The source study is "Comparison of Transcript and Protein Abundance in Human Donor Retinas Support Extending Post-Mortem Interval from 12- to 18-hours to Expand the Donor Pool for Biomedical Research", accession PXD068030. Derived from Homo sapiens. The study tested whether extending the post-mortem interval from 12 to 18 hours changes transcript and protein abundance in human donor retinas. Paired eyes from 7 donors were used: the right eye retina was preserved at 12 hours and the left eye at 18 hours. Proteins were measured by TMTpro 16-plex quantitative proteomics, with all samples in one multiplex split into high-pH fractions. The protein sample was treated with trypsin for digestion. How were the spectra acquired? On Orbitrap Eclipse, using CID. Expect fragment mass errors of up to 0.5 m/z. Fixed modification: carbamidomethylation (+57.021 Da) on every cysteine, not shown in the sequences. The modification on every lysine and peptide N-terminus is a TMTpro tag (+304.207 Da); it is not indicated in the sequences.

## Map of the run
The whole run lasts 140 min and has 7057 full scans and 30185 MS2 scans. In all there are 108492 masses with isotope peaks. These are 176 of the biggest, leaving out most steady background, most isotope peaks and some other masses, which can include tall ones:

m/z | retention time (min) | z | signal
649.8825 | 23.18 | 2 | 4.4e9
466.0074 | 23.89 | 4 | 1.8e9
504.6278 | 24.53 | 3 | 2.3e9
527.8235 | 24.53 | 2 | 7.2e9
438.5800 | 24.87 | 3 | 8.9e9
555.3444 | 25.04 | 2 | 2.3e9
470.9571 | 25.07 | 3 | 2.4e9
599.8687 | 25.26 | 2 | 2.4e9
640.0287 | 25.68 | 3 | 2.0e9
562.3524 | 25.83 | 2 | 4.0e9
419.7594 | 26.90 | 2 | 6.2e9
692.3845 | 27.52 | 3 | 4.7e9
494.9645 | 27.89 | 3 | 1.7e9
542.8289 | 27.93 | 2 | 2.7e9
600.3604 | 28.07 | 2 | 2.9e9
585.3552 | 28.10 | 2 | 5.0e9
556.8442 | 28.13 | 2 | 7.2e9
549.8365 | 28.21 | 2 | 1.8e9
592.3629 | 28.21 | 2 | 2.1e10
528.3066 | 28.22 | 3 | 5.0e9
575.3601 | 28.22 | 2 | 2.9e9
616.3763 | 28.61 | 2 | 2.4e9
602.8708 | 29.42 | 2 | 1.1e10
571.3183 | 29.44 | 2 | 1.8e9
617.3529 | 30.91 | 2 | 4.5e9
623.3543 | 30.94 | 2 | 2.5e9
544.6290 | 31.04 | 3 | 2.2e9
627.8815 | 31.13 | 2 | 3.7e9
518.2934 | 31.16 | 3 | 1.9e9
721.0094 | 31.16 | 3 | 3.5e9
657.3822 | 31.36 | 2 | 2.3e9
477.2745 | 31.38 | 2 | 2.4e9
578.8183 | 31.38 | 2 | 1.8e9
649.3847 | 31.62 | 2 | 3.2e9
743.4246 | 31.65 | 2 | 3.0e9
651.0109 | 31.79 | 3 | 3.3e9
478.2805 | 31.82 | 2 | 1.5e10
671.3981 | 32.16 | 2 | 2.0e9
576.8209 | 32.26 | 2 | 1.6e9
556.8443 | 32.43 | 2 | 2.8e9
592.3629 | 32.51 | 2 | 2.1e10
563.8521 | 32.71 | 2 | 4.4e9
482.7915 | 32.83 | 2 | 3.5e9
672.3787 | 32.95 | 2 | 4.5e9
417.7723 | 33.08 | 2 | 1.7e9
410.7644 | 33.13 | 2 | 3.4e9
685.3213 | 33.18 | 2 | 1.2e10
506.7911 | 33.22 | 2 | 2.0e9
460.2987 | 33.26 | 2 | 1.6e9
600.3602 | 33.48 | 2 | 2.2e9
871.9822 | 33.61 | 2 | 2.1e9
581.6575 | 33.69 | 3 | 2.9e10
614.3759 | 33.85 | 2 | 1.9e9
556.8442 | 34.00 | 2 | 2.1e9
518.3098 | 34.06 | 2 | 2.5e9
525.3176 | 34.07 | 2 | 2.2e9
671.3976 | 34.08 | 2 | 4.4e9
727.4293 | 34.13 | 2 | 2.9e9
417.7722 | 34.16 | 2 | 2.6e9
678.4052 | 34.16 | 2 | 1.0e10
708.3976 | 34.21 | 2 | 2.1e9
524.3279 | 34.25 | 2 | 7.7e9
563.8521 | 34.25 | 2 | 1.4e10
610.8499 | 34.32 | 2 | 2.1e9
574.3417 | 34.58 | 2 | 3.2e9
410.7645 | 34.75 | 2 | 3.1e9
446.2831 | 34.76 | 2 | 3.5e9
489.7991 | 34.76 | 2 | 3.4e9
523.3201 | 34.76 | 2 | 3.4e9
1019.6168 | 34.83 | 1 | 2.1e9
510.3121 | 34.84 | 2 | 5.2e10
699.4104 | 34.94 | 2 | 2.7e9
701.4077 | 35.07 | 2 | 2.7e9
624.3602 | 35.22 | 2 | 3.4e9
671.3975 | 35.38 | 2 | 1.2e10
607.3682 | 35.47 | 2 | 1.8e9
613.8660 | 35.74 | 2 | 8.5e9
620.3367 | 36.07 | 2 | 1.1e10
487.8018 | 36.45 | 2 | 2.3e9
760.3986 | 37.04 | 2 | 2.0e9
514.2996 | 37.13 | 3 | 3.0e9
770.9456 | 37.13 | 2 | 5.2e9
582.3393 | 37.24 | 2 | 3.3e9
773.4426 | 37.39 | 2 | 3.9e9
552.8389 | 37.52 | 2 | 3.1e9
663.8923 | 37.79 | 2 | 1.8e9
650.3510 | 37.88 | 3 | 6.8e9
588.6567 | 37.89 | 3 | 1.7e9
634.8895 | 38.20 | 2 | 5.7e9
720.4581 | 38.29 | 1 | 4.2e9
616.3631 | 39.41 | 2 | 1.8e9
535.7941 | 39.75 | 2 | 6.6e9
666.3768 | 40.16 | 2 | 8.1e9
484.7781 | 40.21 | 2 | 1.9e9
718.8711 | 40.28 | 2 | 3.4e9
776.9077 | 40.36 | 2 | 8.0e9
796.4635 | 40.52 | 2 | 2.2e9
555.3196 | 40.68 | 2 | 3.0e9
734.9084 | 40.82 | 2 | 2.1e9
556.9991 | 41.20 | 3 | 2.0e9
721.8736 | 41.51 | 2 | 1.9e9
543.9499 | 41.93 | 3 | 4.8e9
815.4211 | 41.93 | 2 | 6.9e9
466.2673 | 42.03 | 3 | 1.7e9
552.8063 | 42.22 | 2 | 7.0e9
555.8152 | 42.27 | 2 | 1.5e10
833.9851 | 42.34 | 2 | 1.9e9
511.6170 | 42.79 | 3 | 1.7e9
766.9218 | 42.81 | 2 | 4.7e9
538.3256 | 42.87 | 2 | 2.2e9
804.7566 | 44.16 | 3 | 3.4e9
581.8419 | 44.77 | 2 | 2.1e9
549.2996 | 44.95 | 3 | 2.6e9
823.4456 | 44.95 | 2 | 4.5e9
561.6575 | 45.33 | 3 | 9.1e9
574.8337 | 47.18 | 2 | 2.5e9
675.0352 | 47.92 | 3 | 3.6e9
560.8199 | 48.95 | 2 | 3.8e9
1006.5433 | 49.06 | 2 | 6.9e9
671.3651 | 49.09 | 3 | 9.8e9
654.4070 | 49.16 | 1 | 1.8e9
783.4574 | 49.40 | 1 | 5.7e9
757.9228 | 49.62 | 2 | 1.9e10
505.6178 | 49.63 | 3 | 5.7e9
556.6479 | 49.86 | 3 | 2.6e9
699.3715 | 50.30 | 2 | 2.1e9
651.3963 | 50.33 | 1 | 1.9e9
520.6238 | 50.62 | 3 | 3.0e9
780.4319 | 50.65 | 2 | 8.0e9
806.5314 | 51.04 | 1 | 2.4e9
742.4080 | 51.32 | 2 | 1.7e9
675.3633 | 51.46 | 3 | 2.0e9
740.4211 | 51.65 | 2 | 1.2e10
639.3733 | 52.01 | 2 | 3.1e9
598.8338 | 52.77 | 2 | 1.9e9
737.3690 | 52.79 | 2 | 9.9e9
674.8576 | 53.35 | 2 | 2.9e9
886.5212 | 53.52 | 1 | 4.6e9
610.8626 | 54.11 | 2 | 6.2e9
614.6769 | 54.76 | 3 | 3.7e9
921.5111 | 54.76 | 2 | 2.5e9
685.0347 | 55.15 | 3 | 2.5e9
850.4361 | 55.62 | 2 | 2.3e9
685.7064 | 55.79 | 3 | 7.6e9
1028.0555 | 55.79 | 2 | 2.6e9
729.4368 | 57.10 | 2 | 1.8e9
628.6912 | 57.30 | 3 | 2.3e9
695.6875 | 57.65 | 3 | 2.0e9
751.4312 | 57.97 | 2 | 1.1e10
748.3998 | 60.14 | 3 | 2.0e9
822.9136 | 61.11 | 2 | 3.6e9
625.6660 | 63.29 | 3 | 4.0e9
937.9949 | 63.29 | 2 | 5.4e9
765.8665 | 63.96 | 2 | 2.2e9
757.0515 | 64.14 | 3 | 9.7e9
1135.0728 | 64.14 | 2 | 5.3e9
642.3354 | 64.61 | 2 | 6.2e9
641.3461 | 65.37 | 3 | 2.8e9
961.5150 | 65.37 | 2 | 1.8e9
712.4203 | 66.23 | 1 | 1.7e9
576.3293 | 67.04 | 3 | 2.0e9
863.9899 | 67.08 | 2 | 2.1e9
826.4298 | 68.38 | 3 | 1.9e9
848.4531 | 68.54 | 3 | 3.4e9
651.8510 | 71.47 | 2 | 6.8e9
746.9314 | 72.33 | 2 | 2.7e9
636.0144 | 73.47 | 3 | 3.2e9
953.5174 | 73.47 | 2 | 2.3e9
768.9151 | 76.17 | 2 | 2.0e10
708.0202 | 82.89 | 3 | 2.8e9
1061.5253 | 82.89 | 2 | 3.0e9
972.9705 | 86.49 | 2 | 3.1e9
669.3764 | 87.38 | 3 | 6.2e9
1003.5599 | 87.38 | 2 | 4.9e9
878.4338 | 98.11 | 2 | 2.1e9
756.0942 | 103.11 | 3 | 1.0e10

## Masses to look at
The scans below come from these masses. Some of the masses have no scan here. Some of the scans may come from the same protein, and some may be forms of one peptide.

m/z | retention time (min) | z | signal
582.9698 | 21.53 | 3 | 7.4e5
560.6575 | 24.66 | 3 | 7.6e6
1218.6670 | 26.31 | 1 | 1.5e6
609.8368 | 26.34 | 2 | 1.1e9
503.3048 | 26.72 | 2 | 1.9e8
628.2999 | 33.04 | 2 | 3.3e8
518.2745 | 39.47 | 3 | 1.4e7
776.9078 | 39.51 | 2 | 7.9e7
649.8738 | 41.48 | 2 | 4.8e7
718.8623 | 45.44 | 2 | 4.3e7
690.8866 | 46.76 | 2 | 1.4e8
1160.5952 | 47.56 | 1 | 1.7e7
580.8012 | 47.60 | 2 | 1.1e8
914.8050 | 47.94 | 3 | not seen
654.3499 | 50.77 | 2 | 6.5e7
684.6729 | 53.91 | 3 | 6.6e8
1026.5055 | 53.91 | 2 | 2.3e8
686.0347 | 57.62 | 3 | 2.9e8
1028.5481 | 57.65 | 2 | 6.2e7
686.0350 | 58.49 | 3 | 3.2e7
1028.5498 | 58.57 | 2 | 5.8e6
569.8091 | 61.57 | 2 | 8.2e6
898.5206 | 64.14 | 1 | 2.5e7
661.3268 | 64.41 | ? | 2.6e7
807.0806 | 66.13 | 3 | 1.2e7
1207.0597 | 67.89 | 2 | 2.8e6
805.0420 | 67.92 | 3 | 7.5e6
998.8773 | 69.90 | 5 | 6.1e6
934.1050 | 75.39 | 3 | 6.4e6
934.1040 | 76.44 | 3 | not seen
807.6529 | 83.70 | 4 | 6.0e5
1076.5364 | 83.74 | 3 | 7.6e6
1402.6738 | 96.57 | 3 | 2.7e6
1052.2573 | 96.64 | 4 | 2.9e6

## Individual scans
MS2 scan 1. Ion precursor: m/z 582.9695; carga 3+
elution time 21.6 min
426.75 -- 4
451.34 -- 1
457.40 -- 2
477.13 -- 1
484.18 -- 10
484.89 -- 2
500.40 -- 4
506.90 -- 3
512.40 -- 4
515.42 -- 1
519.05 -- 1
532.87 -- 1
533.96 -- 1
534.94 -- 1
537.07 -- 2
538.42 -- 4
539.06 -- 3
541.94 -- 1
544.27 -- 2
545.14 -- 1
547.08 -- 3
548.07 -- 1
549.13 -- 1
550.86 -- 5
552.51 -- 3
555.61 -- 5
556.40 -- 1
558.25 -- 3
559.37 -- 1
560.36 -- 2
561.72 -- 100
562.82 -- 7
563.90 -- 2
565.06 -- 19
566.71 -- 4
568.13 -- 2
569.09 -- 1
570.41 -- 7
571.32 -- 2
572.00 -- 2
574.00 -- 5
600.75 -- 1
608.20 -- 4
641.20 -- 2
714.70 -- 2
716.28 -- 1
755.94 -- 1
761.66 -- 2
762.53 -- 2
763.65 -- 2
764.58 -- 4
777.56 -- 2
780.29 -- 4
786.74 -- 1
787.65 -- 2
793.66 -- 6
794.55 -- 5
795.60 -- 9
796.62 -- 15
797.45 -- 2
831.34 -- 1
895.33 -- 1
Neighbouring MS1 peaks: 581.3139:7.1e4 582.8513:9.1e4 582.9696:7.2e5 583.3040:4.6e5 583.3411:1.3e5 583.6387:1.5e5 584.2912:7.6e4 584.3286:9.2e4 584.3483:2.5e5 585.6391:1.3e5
Likeliest peptide: KDDGDAAM(+15.99)GSR
Reliability: 98%
Assigned peaks:
ion	m/z
b5-18^2 or b5-17^2	561.72
b3^2	484.18
b5^2	570.41
y6	608.20
y8	780.29

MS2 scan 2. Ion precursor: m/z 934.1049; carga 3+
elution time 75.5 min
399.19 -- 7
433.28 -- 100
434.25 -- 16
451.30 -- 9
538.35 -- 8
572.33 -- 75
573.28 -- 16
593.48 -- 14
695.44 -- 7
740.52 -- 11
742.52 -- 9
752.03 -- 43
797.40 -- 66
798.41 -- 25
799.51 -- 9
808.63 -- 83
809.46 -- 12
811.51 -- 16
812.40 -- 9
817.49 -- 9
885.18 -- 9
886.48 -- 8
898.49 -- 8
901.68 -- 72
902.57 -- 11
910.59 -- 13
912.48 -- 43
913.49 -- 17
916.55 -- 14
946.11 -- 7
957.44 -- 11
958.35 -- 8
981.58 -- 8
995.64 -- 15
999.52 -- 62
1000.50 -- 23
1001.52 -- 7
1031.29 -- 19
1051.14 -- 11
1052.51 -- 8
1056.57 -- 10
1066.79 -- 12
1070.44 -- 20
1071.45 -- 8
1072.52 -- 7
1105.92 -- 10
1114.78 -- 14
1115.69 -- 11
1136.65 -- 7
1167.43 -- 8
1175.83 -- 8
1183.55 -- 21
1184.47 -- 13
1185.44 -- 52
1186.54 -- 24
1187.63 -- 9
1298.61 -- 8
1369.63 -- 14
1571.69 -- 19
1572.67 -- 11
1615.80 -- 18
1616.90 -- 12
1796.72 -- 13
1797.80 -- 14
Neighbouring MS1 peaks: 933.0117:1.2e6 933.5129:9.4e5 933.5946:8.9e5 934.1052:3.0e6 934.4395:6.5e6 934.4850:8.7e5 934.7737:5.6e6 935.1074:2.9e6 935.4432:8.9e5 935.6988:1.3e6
Likeliest peptide: QPPDSGPMCDLLWSDPQPQN(+0.98)GR
Reliability: 85%
Alternatives: QPPDSGPMCDLLWSDPQPQ(+0.98)NGR 5%
Assigned peaks (best match):
ion	m/z
b1	433.28
b12^2	808.63
y5	572.33
b13^2	901.68
y7	797.40
y9	999.52
y10	1185.44
b11^2	752.03
y8	912.48
y7+i	798.41
y10+i	1186.54
y9+i	1000.50
b12	1615.80
y8+i	913.49
b5-18	811.51
y5+i	573.28
b1+i	434.25
y10^2	593.48
b12+i	1616.90
b16^2	1051.14
b4	742.52
b6	886.48
y9-18	981.58
y11	1298.61
b10^2	695.44
y7^2	399.19

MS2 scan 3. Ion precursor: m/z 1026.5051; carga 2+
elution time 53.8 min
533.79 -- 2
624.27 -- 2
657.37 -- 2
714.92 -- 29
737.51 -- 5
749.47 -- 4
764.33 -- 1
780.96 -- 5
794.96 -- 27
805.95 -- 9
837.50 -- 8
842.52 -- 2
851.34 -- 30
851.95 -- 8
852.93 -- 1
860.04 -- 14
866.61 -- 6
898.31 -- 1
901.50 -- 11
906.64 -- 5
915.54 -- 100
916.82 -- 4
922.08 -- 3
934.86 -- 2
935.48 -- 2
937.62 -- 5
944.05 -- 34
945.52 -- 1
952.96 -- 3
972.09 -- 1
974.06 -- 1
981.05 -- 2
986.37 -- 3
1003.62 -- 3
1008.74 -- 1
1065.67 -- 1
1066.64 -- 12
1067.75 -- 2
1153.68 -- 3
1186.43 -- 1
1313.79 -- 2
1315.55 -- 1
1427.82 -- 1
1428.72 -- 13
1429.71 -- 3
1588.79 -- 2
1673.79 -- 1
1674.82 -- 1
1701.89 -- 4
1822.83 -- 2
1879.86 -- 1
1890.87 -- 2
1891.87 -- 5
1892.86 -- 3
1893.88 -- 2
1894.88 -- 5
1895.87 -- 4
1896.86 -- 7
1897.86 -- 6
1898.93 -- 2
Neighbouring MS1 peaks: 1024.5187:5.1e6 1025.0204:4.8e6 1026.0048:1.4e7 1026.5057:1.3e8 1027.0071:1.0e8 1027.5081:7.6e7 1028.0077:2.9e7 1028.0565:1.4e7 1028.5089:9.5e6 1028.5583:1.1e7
Likeliest peptide: KEAESCDCLQGF
Reliability: 99%
Assigned peaks:
ion	m/z
b10^2	915.54
b11^2	944.05
b9^2	851.34
b7^2	714.92
b8^2	794.96
b7	1428.72
b4	1066.64
b2	866.61
b1	737.51
b3	937.62
b9	1701.89
b5	1153.68
b7+i	1429.71
y8	986.37
y5	624.27
b6	1313.79
b6^2	657.37
b8	1588.79
b4+i	1067.75

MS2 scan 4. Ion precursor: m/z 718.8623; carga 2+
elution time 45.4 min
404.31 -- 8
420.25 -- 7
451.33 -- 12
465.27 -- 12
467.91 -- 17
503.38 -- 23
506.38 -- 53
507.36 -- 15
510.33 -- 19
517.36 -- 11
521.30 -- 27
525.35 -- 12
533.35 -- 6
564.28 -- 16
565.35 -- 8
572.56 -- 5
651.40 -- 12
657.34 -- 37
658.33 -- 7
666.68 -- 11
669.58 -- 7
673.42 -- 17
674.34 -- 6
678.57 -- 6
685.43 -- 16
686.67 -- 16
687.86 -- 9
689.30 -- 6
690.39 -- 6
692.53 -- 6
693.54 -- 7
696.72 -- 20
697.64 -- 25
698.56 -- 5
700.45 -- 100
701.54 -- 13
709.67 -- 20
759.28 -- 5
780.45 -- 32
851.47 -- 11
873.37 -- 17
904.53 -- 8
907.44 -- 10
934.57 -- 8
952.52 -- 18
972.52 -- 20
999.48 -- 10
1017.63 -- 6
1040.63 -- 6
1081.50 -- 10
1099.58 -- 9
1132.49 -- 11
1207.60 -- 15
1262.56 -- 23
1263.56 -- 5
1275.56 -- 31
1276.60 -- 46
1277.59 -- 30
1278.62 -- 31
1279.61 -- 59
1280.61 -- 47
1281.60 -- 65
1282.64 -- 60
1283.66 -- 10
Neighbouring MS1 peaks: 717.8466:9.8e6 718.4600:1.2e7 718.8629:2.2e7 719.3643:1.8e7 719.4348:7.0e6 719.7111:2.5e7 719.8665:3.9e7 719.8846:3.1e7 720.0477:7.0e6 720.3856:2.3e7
Likeliest peptide: CVSEATFYR
Reliability: 99%
Assigned peaks:
ion	m/z
y5	657.34
b4	780.45
b8	1262.56
y8	972.52
b6	952.52
y7	873.37
b2	564.28
b1	465.27
b3	651.40
b5	851.47
b7-18	1081.50
b7	1099.58
b6-18	934.57
b2+i	565.35
y5+i	658.33
b8+i	1263.56

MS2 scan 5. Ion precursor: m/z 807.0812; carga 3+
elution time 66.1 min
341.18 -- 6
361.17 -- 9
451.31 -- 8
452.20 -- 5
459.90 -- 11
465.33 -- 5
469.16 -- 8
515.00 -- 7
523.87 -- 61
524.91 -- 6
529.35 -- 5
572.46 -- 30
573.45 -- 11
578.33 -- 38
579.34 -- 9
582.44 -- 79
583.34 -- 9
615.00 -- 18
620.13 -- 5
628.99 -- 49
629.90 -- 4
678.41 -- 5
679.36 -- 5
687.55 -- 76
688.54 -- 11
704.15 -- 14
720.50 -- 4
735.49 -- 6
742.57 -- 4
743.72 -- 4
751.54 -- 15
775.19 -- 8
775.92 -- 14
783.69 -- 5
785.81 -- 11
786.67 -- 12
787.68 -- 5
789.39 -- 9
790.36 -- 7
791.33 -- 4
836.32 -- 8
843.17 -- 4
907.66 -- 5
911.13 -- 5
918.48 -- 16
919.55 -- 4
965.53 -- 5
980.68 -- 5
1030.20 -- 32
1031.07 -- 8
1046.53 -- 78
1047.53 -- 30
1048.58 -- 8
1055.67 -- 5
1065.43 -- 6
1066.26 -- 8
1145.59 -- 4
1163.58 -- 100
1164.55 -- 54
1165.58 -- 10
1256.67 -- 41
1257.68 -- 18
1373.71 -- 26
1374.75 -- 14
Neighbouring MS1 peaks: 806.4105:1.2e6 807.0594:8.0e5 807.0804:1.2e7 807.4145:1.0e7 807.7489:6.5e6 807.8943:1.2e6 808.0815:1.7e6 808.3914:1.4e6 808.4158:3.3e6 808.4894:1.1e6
Likeliest peptide: CLPDQQPIPTETFQVADR
Reliability: 99%
Assigned peaks:
ion	m/z
y10	1163.58
y10^2	582.44
b6	1046.53
y12^2	687.55
b6^2	523.87
y10+i	1164.55
b8^2	628.99
b8	1256.67
b2	578.33
b15^2	1030.20
b6+i	1047.53
b7^2	572.46
y12	1373.71
b8+i	1257.68
b5	918.48
y13^2	751.54
y12+i	1374.75
b5^2	459.90
b2+i	579.34
y3	361.17
y7	836.32
y6	735.49
b14^2	980.68
b13-18^2	907.66
y12-18^2	678.41
y8	965.53
b1	465.33
b5+i	919.55
y10-18	1145.59
b12^2	843.17

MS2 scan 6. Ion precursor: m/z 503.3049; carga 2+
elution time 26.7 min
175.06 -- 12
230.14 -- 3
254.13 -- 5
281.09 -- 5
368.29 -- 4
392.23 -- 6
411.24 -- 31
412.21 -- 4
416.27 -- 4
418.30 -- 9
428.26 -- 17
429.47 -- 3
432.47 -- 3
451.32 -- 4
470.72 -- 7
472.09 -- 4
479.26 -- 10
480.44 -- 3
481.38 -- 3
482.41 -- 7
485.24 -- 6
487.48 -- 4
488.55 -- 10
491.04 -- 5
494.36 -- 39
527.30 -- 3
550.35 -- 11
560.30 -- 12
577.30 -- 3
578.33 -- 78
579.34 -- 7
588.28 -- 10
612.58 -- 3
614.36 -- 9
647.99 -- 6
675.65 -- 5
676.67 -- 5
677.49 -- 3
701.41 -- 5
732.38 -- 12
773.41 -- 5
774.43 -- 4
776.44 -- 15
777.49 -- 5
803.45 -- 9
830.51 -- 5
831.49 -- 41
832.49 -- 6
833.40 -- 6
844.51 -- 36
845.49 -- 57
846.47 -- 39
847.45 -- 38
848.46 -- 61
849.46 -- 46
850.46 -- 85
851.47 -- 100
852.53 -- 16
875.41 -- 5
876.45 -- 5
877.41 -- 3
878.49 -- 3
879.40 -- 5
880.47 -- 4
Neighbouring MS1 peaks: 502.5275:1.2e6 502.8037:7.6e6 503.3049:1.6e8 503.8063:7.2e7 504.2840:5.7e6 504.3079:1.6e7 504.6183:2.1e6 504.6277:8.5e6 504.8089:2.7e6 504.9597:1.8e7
Likeliest peptide: SSVPGVR
Reliability: 85%
Assigned peaks:
ion	m/z
b3	578.33
b6	831.49
prec-18^2	494.36
y4-17	411.24
y4	428.26
b3-18	560.30
y1	175.06
b5	732.38
a3	550.35
b2	479.26
a6	803.45
y6	614.36
b3+i	579.34
b1	392.23
b6+i	832.49
a2	451.32
y4-17+i	412.21
y5	527.30
b2+i	480.44

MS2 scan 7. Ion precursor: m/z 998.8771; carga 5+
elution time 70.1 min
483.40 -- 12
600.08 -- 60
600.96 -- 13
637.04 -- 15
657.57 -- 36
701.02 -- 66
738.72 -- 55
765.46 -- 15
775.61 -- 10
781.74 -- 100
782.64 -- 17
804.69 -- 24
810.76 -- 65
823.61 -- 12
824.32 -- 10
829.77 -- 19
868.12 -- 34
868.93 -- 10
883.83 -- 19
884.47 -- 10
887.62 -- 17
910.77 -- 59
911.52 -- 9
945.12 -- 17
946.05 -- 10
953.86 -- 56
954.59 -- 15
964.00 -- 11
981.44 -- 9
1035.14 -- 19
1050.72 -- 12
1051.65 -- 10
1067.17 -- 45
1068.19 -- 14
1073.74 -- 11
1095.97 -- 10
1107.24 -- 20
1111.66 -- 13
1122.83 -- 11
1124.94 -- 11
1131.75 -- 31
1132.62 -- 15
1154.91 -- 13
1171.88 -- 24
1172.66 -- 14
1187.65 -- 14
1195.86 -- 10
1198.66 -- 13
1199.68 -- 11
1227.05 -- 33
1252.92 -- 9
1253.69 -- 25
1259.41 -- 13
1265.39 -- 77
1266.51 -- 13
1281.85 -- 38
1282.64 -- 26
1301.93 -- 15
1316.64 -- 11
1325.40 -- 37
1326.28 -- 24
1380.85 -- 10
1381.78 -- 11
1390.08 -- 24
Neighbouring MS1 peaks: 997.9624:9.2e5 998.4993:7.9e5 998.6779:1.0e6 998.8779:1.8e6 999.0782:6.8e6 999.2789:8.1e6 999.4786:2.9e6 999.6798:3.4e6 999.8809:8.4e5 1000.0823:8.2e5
Likeliest peptide: LKDLGHPVEEEDELESGDQEDEDDESEDPGKDLDHI
Reliability: 99%
Assigned peaks:
ion	m/z
y8^2	600.08
b19^3	910.77
b20^3	953.86
y16^2	1067.17
y20^2	1281.85
y21^2	1325.40
y9^2	657.57
b18^3	868.12
y17^2 or y27^3	1131.75
b15^2	1171.88
y22^2	1390.08
b14^2	1107.24
y13^2	887.62
y14^2	945.12
b6^2	637.04
y11^2	765.46
y8	1198.66
b3^2	483.40
b13^2 or a4	1050.72
y8+i	1199.68
y18^2	1195.86
y19^2	1252.92

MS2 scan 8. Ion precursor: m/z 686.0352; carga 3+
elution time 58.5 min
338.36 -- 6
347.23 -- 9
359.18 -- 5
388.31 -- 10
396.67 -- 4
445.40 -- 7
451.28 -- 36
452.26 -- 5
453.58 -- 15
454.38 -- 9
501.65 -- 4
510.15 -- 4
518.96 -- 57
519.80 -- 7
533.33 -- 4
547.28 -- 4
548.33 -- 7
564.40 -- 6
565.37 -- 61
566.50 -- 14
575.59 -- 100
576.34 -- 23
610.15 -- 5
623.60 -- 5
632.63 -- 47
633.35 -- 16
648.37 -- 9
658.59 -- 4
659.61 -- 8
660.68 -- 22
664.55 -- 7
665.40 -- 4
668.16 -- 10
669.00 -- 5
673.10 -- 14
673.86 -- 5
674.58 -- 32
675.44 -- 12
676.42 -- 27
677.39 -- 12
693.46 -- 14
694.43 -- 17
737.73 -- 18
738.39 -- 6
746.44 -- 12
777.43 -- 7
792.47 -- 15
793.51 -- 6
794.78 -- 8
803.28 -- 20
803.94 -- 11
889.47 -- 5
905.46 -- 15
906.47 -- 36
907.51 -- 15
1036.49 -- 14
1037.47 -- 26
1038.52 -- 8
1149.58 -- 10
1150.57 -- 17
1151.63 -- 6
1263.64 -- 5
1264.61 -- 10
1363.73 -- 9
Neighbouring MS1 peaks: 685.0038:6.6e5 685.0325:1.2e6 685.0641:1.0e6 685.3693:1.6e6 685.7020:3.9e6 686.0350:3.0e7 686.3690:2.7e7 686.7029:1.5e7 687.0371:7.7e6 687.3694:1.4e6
Likeliest peptide: EVDEQMLN(+0.98)VQNK
Reliability: 98%
Assigned peaks:
ion	m/z
b7^2	575.59
y2	565.37
b6^2	518.96
b8^2	632.63
y1	451.28
y3-17	676.42
y7^2	576.34
y4	792.47
b5	905.46
y5	907.51
y2+i	566.50
y3	693.46
b6	1036.49
b10^2	746.44
y3-17+i	677.39
b7	1149.58
b8	1264.61
b3	648.37
y3^2	347.23
b9	1363.73
b4	777.43
y2-17	548.33
y4+i	793.51
y1+i	452.26
y5-18	889.47
y4^2	396.67
y2-18	547.28
b2	533.33

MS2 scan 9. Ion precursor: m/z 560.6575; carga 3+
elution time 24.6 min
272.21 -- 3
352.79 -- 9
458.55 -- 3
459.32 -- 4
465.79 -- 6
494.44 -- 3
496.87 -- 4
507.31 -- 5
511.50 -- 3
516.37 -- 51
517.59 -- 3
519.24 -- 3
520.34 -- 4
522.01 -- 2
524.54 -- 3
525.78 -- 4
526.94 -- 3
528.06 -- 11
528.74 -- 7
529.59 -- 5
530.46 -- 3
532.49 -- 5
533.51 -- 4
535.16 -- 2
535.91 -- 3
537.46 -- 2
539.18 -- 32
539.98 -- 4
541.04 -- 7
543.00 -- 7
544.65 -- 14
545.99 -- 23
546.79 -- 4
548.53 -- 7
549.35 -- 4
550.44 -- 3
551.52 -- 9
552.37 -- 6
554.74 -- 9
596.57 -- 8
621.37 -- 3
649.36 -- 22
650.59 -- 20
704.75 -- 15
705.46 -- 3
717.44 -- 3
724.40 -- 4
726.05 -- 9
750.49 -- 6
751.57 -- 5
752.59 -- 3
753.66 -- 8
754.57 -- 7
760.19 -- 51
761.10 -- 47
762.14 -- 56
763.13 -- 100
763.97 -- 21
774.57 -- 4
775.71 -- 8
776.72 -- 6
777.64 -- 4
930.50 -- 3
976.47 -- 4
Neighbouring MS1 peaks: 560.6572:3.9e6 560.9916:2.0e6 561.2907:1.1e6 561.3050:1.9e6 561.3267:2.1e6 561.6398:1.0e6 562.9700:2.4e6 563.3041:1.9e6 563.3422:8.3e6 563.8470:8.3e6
Likeliest peptide: SQETPEKPR
Reliability: 95%
Assigned peaks:
ion	m/z
y6^2	516.37
b3	649.36
b7^2 or y3	704.75
y3^2	352.79
prec-18^3	554.74
b4	750.49
y5^2	465.79
b6	976.47
b2	520.34
y5	930.50
a3	621.37
y2	272.21

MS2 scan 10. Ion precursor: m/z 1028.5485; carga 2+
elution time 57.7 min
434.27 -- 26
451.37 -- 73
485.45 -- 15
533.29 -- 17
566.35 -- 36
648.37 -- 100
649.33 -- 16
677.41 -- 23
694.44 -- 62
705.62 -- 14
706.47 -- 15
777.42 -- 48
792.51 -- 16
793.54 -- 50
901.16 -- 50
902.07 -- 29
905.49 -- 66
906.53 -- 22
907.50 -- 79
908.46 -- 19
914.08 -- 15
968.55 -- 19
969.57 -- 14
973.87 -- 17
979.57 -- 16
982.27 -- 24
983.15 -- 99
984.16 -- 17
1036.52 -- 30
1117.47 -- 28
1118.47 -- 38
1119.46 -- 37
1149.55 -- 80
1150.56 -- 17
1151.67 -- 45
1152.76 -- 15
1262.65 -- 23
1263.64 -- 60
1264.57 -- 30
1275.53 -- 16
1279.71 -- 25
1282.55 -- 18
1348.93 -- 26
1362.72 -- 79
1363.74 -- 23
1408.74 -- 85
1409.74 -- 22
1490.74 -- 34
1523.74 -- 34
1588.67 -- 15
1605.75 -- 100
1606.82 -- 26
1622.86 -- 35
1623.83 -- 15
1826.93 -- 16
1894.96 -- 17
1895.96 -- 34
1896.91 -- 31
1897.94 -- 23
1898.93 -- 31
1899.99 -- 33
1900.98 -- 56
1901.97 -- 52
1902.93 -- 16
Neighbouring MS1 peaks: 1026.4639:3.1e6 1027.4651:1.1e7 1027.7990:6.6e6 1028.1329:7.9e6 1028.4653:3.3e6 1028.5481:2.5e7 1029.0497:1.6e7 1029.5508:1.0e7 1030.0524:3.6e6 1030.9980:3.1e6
Same neutral mass as scan 8, in a different charge state. A modification may sit on another residue here, which would move the fragments between the two sites. Recurring here: scan 8's b2, b3, b4, b5, b6, b7, y1 and y5.
Likeliest peptide: EVDEQMLNVQN(+0.98)K
Reliability: 99%
Assigned peaks:
ion	m/z
b3	648.37
b11	1605.75
y9	1408.74
b7	1149.55
y5	907.50
b9	1362.72
y1	451.37
b5	905.49
y3	694.44
b8	1263.64
y4	793.54
b4	777.42
y7	1151.67
y2	566.35
y11	1622.86
y10	1523.74
b10	1490.74
b6	1036.52
b8+i	1264.57
b11+i	1606.82
b1	434.27
y8	1279.71
b9+i	1363.74
y3-17	677.41
y8-17	1262.65
b5+i	906.53
y9+i	1409.74
y5+i	908.46
b7+i	1150.56
b2	533.29
b3+i	649.33
b11-17	1588.67
y11+i	1623.83
y7+i	1152.76

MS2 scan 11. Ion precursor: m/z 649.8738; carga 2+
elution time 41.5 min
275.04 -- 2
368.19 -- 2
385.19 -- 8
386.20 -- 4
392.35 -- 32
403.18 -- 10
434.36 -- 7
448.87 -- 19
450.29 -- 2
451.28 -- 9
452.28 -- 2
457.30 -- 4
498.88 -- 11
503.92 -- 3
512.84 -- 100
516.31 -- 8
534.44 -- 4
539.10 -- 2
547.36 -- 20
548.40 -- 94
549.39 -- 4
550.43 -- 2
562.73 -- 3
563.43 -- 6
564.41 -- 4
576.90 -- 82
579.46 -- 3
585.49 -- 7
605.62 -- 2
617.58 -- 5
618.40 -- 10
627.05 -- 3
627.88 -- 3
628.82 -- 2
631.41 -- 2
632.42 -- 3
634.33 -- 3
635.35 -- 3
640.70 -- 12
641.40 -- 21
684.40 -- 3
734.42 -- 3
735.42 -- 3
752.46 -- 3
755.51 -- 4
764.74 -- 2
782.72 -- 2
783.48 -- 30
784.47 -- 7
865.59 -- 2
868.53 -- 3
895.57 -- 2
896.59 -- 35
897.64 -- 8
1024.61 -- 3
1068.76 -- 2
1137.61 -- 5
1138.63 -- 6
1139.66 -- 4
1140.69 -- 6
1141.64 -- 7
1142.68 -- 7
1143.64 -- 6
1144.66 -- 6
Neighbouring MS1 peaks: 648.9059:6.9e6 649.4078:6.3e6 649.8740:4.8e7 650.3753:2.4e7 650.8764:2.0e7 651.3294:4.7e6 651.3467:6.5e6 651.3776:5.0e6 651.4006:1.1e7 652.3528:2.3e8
Likeliest peptide: EIVHIQAGQ
Reliability: 50%
Alternatives: EIVHLQAGQ 50%
Assigned peaks (best match):
ion	m/z
b6^2	512.84
b7^2	548.40
b8^2	576.90
b5	896.59
b4^2	392.35
b4	783.48
b2	547.36
b5^2	448.87
prec-18^2	640.70
a3	618.40
y4	403.18
b5+i	897.64
y5	516.31
y4-18	385.19
b1	434.36
b4+i	784.47
a4	755.51
y7-17	735.42
b6	1024.61
y7	752.46
y7-18	734.42
y8	865.59

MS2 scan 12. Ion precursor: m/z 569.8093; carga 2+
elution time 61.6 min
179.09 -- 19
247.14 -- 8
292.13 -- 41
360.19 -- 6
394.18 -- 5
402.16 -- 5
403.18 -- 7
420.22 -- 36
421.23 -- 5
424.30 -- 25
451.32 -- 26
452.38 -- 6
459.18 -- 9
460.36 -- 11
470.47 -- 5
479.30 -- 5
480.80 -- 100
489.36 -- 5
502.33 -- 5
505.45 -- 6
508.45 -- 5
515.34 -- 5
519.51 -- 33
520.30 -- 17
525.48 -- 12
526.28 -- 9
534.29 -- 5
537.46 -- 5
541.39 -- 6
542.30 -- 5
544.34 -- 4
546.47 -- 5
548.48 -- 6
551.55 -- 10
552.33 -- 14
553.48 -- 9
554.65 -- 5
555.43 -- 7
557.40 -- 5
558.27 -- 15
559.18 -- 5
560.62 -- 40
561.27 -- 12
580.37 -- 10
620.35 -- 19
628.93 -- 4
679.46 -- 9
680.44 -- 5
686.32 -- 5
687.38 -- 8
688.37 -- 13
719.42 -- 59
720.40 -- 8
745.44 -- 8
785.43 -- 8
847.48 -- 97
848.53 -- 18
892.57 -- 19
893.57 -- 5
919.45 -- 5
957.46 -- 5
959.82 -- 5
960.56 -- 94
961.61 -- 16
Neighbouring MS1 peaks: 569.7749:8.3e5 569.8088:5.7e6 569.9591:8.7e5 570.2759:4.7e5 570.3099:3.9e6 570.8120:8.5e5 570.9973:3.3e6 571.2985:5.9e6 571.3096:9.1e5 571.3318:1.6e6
Likeliest peptide: DSIVQLC
Reliability: 95%
Assigned peaks:
ion	m/z
b5	847.48
b6	960.56
y6	719.42
y2	292.13
prec-18^2	560.62
y3 or b1	420.22
y1	179.09
b3	620.35
b5+i	848.53
b6+i	961.61
y6+i	720.40
y3-17	403.18
a2	479.30
b2-18	489.36
y3-18	402.16

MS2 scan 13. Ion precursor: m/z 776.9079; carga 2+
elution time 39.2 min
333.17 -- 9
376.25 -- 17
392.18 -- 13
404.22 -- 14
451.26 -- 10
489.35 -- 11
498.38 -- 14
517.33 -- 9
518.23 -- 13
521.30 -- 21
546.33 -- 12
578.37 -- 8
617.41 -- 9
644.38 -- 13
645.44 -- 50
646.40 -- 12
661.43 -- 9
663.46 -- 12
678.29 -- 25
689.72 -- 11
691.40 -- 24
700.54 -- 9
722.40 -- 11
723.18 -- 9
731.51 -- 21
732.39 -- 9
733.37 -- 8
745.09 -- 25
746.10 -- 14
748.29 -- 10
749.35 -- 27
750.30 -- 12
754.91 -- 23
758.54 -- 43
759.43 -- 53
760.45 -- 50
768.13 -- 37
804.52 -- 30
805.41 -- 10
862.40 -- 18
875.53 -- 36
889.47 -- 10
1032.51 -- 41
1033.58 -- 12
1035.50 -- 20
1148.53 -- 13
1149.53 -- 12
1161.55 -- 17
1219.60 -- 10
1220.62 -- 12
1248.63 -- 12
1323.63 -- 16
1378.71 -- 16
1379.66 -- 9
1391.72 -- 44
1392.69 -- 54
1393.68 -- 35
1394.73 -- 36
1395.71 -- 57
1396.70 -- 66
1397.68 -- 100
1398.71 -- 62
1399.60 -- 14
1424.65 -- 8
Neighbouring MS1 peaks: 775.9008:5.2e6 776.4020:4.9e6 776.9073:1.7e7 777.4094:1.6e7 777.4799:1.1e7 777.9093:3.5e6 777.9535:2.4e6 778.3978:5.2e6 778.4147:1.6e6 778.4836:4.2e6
Likeliest peptide: SEGLLACGTNAR
Reliability: 99%
Assigned peaks:
ion	m/z
y10	1032.51
prec-18^2	768.13
b6	875.53
b5	804.52
y7	749.35
y6	678.29
b4	691.40
b2	521.30
b7	1035.50
y8	862.40
y11	1161.55
b11	1378.71
b1	392.18
y5	518.23
a4	663.46
y10+i	1033.58
y7+i	750.30
b5+i	805.41
b11+i	1379.66
b3	578.37

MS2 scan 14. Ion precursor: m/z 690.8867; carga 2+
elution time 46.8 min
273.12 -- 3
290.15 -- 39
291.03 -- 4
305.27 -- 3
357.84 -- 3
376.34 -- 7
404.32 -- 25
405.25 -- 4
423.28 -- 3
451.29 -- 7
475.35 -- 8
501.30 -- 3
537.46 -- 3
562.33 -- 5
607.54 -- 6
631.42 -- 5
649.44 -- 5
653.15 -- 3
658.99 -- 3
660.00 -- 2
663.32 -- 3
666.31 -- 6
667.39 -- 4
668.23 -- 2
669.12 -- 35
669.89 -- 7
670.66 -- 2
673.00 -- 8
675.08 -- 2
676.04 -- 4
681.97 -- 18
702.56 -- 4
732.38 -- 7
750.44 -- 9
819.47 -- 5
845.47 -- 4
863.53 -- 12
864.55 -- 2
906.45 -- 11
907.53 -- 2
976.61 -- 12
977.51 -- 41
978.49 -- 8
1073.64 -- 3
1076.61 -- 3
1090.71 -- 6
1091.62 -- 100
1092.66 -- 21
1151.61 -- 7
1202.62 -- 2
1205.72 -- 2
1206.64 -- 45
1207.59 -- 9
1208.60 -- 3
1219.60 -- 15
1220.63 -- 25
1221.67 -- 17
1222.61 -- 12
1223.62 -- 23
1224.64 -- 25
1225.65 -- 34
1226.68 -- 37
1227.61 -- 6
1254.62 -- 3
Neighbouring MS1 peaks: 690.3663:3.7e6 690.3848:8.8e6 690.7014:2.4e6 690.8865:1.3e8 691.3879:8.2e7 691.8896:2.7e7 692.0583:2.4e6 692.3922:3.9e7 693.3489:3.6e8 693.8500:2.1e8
Likeliest peptide: VASSTLLDDR
Reliability: 99%
Assigned peaks:
ion	m/z
b8	1091.62
b9	1206.64
y9	977.51
y2	290.15
b1	404.32
b8+i	1092.66
prec-18^2	681.97
b6	863.53
b7	976.61
y8	906.45
b5	750.44
b9+i	1207.59
y9+i	978.49
b2	475.35
a1	376.34
b4	649.44
y7	819.47
b3	562.33
b6-18	845.47
y4-17	501.30
y2-17	273.12
b8-18	1073.64
y8+i	907.53
b6+i	864.55

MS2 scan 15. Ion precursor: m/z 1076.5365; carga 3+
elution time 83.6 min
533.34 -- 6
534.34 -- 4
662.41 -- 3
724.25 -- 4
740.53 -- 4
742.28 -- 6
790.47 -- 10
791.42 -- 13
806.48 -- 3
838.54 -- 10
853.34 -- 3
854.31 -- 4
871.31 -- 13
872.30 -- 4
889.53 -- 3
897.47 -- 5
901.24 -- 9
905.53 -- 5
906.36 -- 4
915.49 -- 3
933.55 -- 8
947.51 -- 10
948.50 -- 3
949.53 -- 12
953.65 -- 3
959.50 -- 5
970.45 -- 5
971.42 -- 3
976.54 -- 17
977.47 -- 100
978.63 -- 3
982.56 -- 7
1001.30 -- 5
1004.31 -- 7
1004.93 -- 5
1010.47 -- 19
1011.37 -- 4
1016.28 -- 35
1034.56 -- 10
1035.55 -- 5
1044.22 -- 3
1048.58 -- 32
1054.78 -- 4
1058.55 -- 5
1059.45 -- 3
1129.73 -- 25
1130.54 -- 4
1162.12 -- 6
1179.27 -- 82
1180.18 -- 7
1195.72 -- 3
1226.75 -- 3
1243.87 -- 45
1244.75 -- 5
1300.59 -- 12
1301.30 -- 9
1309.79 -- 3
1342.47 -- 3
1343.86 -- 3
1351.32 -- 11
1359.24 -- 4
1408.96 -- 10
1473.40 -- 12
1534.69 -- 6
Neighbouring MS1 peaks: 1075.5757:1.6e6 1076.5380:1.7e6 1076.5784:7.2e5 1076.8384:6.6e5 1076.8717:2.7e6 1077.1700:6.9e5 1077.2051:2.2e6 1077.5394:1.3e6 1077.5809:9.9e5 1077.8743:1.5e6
Likeliest peptide: VSDTVVEPYNATLSVHQLVENTDETY
Reliability: 99%
Assigned peaks:
ion	m/z
b19^2	1179.27
b20^2	1243.87
y18^2	1048.58
b18^2	1129.73
y7	871.31
b24^2	1473.40
b21^2	1300.59
b22^2	1351.32
b13-18^2	838.54
b7	1034.56
b23^2	1408.96
y20^2	1162.12
y6	742.28
y13	1534.69
y8	970.45
b6	905.53
b7+i	1035.55
y7-17	854.31
y7+i	872.30
y7-18	853.34
b5	806.48
y8+i	971.42

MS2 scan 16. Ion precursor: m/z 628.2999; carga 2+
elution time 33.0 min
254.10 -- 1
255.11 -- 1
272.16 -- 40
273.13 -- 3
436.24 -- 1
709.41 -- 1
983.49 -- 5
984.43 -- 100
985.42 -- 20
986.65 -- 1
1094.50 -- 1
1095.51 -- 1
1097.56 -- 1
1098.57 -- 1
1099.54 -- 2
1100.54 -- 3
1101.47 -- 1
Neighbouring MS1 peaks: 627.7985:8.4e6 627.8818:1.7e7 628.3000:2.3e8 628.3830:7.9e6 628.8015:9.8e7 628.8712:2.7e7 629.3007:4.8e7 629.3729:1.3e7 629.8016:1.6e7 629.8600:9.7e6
Likeliest peptide: MMAACDPR
Reliability: 75%
Assigned peaks:
ion	m/z
b6	984.43
y2	272.16
b6+i	985.42
b1	436.24
b4	709.41

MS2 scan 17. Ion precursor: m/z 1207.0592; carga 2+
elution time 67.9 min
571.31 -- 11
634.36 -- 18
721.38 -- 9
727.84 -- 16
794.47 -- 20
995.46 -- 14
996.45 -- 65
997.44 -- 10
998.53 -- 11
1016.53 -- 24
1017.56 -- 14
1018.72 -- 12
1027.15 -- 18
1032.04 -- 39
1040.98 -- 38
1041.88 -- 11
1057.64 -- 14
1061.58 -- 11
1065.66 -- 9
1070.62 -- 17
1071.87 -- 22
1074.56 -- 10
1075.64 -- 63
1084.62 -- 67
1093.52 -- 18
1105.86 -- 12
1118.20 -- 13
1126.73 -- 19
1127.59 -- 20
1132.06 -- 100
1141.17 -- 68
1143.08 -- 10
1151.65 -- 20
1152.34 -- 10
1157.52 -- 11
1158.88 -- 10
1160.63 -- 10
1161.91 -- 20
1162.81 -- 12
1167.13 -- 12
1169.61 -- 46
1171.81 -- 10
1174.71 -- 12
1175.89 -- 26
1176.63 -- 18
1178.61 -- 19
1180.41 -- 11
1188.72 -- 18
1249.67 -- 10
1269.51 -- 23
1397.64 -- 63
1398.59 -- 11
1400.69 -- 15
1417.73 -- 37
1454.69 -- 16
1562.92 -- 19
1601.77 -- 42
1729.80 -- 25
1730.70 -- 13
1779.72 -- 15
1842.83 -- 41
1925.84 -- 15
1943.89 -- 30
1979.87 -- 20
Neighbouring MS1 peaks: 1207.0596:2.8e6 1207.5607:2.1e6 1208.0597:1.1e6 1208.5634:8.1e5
Likeliest peptide: EAESCDCLQGFQLTHSLGG
Reliability: 99%
Assigned peaks:
ion	m/z
b17^2	1141.17
b16^2	1084.62
b6	996.45
b9	1397.64
b18^2	1169.61
b11	1601.77
b13	1842.83
b15^2	1040.98
y13	1417.73
b14	1943.89
b12	1729.80
y10	1016.53
b8	1269.51
y18	1979.87
y11-17	1127.59
y8-18	794.47
b3	634.36
b10	1454.69
y16	1779.72
b14-18	1925.84
y13-17	1400.69
y10+i	1017.56
b12+i	1730.70
y10-18	998.53
b9+i	1398.59
y6	571.31
b6+i	997.44
b4	721.38

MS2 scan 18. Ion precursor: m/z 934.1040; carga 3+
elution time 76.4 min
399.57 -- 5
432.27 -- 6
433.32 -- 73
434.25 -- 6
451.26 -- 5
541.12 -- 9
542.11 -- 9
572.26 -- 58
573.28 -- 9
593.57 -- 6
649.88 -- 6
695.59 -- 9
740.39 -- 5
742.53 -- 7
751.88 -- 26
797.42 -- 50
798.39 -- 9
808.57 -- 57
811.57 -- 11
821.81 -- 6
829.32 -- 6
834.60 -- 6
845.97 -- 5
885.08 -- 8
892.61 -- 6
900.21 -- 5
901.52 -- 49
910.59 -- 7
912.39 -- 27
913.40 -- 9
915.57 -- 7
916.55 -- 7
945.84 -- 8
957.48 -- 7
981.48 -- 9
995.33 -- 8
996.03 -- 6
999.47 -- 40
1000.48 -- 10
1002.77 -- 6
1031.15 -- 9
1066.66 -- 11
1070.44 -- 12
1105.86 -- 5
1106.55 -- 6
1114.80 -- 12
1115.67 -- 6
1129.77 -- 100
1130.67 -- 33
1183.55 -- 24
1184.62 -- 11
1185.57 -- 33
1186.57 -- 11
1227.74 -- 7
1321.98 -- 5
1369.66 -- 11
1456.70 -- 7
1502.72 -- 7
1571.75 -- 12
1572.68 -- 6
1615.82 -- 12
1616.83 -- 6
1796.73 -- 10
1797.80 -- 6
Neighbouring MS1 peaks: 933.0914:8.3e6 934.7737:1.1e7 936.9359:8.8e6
The same precursor as scan 2. Recurring here: that scan's b12, b12^2, b13^2, y5, y7, y8, y9 and y10.
Likeliest peptide: QPPDSGPMCDLLWSDPQPQN(+0.98)GR
Reliability: 85%
Assigned peaks:
ion	m/z
b1	433.32
y5	572.26
b12^2	808.57
y7	797.42
b13^2	901.52
y9	999.47
y10	1185.57
y8	912.39
b11^2	751.88
b12	1615.82
y10+i	1186.57
y9+i	1000.48
y8+i	913.40
b10^2	695.59
y7+i	798.39
y5+i	573.28
y9-18	981.48
b19^2	1227.74
b4	742.53
b11	1502.72
b15^2	1002.77
y11^2	649.88
b5	829.32
b1+i	434.25
b13-18^2	892.61
b12+i	1616.83

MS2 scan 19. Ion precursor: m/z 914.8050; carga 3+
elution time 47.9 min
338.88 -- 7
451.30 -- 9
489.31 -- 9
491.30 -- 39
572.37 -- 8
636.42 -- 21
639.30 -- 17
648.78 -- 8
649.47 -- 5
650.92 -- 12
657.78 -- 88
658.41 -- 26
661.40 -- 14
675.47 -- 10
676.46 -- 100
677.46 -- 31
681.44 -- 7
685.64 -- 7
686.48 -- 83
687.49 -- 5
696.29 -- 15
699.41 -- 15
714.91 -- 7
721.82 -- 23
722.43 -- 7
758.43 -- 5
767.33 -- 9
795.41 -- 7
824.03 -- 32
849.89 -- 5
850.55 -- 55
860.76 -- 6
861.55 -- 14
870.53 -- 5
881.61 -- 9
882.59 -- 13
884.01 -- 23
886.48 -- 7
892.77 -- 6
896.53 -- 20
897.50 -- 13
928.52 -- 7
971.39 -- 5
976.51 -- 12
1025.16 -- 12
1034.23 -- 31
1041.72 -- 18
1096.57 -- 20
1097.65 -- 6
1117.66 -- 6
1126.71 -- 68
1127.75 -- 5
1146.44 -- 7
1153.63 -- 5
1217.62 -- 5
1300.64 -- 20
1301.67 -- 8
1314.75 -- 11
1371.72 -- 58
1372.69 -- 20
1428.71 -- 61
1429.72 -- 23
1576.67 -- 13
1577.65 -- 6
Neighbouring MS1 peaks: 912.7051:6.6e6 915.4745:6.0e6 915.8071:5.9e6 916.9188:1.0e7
Likeliest peptide: GEP(+15.99)GPP(+15.99)GPAGFAGPP(+15.99)GADGQPGAK
Reliability: 70%
Assigned peaks:
ion	m/z
y4	676.46
y11^2	657.78
y12^2 or b12^2	686.48
y22^2	1126.71
b13	1428.71
y12 or b12	1371.72
y16-18^2	850.55
b2	491.30
y15^2	824.03
b20^2	1034.23
y4+i	677.46
y4-18	658.41
y13^2	721.82
b13+i	1429.72
b17^2	884.01
b9	1096.57
b11	1300.64
y20^2	1041.72
y6	861.55
b4	661.40
y7	976.51
b20-18^2	1025.16
b11^2	650.92
y11	1314.75
y1	451.30
b11+i	1301.67
b23^2	1146.44
y4^2	338.88
b13^2	714.91
y14^2	795.41
b7	928.52
y22-18^2	1117.66
b9+i	1097.65
b10	1153.63
b5	758.43
y10	1217.62

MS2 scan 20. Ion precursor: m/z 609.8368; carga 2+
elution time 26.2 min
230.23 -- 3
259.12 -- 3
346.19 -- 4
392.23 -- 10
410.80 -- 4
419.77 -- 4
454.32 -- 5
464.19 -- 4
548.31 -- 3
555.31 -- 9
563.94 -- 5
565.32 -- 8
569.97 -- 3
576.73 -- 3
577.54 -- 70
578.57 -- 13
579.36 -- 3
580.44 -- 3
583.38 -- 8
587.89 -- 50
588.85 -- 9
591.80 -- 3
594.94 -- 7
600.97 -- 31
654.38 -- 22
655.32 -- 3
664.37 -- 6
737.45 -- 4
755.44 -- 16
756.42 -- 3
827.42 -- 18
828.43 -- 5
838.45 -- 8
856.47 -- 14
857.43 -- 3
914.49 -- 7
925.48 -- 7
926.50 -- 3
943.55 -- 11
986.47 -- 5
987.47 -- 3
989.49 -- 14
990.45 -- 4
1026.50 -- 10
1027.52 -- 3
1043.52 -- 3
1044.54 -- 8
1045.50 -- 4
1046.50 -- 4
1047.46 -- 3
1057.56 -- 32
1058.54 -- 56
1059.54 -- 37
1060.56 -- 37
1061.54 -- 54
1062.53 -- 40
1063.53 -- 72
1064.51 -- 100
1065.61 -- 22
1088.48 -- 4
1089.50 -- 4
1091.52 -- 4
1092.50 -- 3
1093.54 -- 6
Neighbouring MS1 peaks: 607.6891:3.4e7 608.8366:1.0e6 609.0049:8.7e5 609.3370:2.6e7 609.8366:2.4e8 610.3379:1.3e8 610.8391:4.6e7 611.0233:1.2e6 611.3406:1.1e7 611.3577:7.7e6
Likeliest peptide: SYVTTSTR
Reliability: 99%
Assigned peaks:
ion	m/z
prec-18^2	600.97
b3	654.38
y7	827.42
b4	755.44
b5	856.47
b6	943.55
b1	392.23
b7-18	1026.50
b2	555.31
b7	1044.54
b5-18	838.45
y5	565.32
b6-18	925.48
y6	664.37
b4-18	737.45
b7+i	1045.50
y4	464.19
y3-17	346.19
y5-17	548.31
b6-18+i	926.50
b4+i	756.42
b5+i	857.43
b3+i	655.32
b7-18+i	1027.52
y2-17	259.12

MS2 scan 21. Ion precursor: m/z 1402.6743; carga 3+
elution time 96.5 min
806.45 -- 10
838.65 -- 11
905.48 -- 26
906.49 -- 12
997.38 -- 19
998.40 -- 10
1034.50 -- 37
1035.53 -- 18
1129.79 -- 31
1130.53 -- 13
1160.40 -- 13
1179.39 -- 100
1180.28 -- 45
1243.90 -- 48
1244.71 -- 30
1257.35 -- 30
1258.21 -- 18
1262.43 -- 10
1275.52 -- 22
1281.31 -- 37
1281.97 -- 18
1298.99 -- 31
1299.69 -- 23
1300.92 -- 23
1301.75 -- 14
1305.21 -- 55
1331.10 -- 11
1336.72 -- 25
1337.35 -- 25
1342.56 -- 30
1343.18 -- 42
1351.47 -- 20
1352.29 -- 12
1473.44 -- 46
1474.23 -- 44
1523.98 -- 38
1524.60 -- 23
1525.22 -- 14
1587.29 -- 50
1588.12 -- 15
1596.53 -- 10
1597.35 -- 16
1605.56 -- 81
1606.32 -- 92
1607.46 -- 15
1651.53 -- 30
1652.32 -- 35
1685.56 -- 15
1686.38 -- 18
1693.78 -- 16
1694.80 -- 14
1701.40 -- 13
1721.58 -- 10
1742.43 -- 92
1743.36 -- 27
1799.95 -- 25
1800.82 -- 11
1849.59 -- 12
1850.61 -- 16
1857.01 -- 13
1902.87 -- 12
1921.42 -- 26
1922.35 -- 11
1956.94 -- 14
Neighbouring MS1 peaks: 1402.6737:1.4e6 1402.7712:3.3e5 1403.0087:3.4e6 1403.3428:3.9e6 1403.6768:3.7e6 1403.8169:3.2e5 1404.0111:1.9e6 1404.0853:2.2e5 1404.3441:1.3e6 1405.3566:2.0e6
Relative to scan 15, this peptide measures about 978.41 Da heavier. Shared peaks include scan 15's b5, b6, b7, b18^2, b19^2, b20^2, b22^2 and b24^2. Shifted by that mass, divided by the ion's charge: scan 15's y7 to 1849.59 (y15 here), y20^2 to 1651.53 (y28^2 here).
Likeliest peptide: VSDTVVEPYNATLSVHQLVENTDETYCIDNEALY
Reliability: 90%
Assigned peaks:
ion	m/z
b19^2	1179.39
y13	1606.32
b26^2	1605.56
b20^2	1243.90
b24^2	1473.44
b25^2	1523.98
b7	1034.50
b18^2	1129.79
y21^2	1257.35
y28^2	1651.53
b6	905.48
b22^2	1351.47
y8	997.38
b7+i	1035.53
y15+i	1850.61
b13	1693.78
y13+i	1607.46
b27^2	1685.56
b13+i	1694.80
y9	1160.40
y15	1849.59
b6+i	906.49
b5	806.45
y8+i	998.40

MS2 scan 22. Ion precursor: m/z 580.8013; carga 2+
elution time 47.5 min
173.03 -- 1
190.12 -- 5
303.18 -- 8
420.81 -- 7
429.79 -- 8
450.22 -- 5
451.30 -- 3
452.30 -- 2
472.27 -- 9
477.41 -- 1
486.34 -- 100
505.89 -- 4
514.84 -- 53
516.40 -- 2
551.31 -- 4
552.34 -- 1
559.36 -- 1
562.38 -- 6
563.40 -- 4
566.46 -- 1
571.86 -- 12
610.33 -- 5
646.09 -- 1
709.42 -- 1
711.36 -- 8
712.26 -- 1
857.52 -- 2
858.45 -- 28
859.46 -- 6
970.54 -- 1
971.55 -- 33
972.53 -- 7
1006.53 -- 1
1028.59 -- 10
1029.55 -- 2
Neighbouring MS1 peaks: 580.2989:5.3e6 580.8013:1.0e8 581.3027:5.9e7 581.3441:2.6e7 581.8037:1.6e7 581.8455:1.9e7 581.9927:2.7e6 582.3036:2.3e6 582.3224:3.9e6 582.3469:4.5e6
Likeliest peptide: M(+15.99)SATFIGN
Reliability: 99%
Assigned peaks:
ion	m/z
b6	971.55
b5	858.45
prec-18^2	571.86
b7	1028.59
y3	303.18
b4	711.36
b6+i	972.53
b5+i	859.46
y4	450.22
b3	610.33
y2	190.12
y5	551.31
b1	452.30
b7+i	1029.55
y5+i	552.34
b4+i	712.26

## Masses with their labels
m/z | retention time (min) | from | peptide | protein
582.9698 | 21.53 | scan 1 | KDDGDAAM(+15.99)GSR | EDC4
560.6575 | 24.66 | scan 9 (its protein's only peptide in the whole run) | SQETPEKPR | MSL1 (rests on one peptide)
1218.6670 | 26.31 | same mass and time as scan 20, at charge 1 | SYVTTSTR | VIM
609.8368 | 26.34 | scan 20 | SYVTTSTR | VIM
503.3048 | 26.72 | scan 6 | SSVPGVR | VIM
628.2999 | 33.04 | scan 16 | MMAACDPR (uncertain) | TUBB4B (or a close relative), if the peptide is right
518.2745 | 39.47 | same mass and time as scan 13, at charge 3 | SEGLLACGTNAR | SEMA7A
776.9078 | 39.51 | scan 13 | SEGLLACGTNAR | SEMA7A
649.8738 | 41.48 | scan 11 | EIVHIQAGQ (I or L uncertain) | TUBB4B (or a close relative)
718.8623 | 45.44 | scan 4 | CVSEATFYR | KIAA0513
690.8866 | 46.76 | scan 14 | VASSTLLDDR | USO1
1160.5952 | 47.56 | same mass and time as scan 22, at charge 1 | M(+15.99)SATFIGN | TUBB4B (or a close relative)
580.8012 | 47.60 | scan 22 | M(+15.99)SATFIGN | TUBB4B (or a close relative)
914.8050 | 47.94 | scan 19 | GEP(+15.99)GPP(+15.99)GPAGFAGPP(+15.99)GADGQPGAK (uncertain) | COL1A1, if the peptide is right
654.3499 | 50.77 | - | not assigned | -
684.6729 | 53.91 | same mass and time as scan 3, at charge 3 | KEAESCDCLQGF | TUBB4B (or a close relative)
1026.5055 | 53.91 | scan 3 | KEAESCDCLQGF | TUBB4B (or a close relative)
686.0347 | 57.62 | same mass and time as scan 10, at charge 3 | EVDEQMLNVQN(+0.98)K | TUBB4B (or a close relative)
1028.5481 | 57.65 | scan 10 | EVDEQMLNVQN(+0.98)K | TUBB4B (or a close relative)
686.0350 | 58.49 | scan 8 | EVDEQMLN(+0.98)VQNK | TUBB4B (or a close relative)
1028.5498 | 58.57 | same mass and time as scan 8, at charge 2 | EVDEQMLN(+0.98)VQNK | TUBB4B (or a close relative)
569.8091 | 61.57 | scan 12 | DSIVQLC | PRKAR1A
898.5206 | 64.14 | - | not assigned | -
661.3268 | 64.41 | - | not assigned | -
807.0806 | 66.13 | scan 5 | CLPDQQPIPTETFQVADR | SEMA7A
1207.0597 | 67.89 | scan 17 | EAESCDCLQGFQLTHSLGG | TUBB4B (or a close relative)
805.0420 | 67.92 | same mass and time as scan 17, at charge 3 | EAESCDCLQGFQLTHSLGG | TUBB4B (or a close relative)
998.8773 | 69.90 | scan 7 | LKDLGHPVEEEDELESGDQEDEDDESEDPGKDLDHI | USO1
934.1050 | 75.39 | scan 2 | QPPDSGPMCDLLWSDPQPQN(+0.98)GR (site uncertain) | PPP5C
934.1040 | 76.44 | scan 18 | QPPDSGPMCDLLWSDPQPQN(+0.98)GR | PPP5C
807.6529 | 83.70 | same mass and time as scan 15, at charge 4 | VSDTVVEPYNATLSVHQLVENTDETY | TUBB4B (or a close relative)
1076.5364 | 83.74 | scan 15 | VSDTVVEPYNATLSVHQLVENTDETY | TUBB4B (or a close relative)
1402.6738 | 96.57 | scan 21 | VSDTVVEPYNATLSVHQLVENTDETYCIDNEALY | TUBB4B (or a close relative)
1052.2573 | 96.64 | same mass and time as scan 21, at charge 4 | VSDTVVEPYNATLSVHQLVENTDETYCIDNEALY | TUBB4B (or a close relative)

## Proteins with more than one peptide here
- Scans 3, 8, 10, 11, 15, 17, 21 and 22: 7 peptides of Tubulin beta-4B chain (TUBB4B, P68371). These scans cover residues 3-11, 122-141, 175-208, 325-336 and 363-370 of its 445 residues. Each could also come from a close relative. Scan 16 may belong here too.
- Scans 5 and 13: 2 peptides of Semaphorin-7A (SEMA7A, O75326). These scans cover residues 137-148 and 366-383 of its 666 residues.
- Scans 6 and 20: 2 peptides of Vimentin (VIM, P08670). These scans cover residues 29-36 and 72-78 of its 466 residues.
- Scans 7 and 14: 2 peptides of General vesicular transport factor p115 (USO1, O60763). These scans cover residues 30-39 and 927-962 of its 962 residues.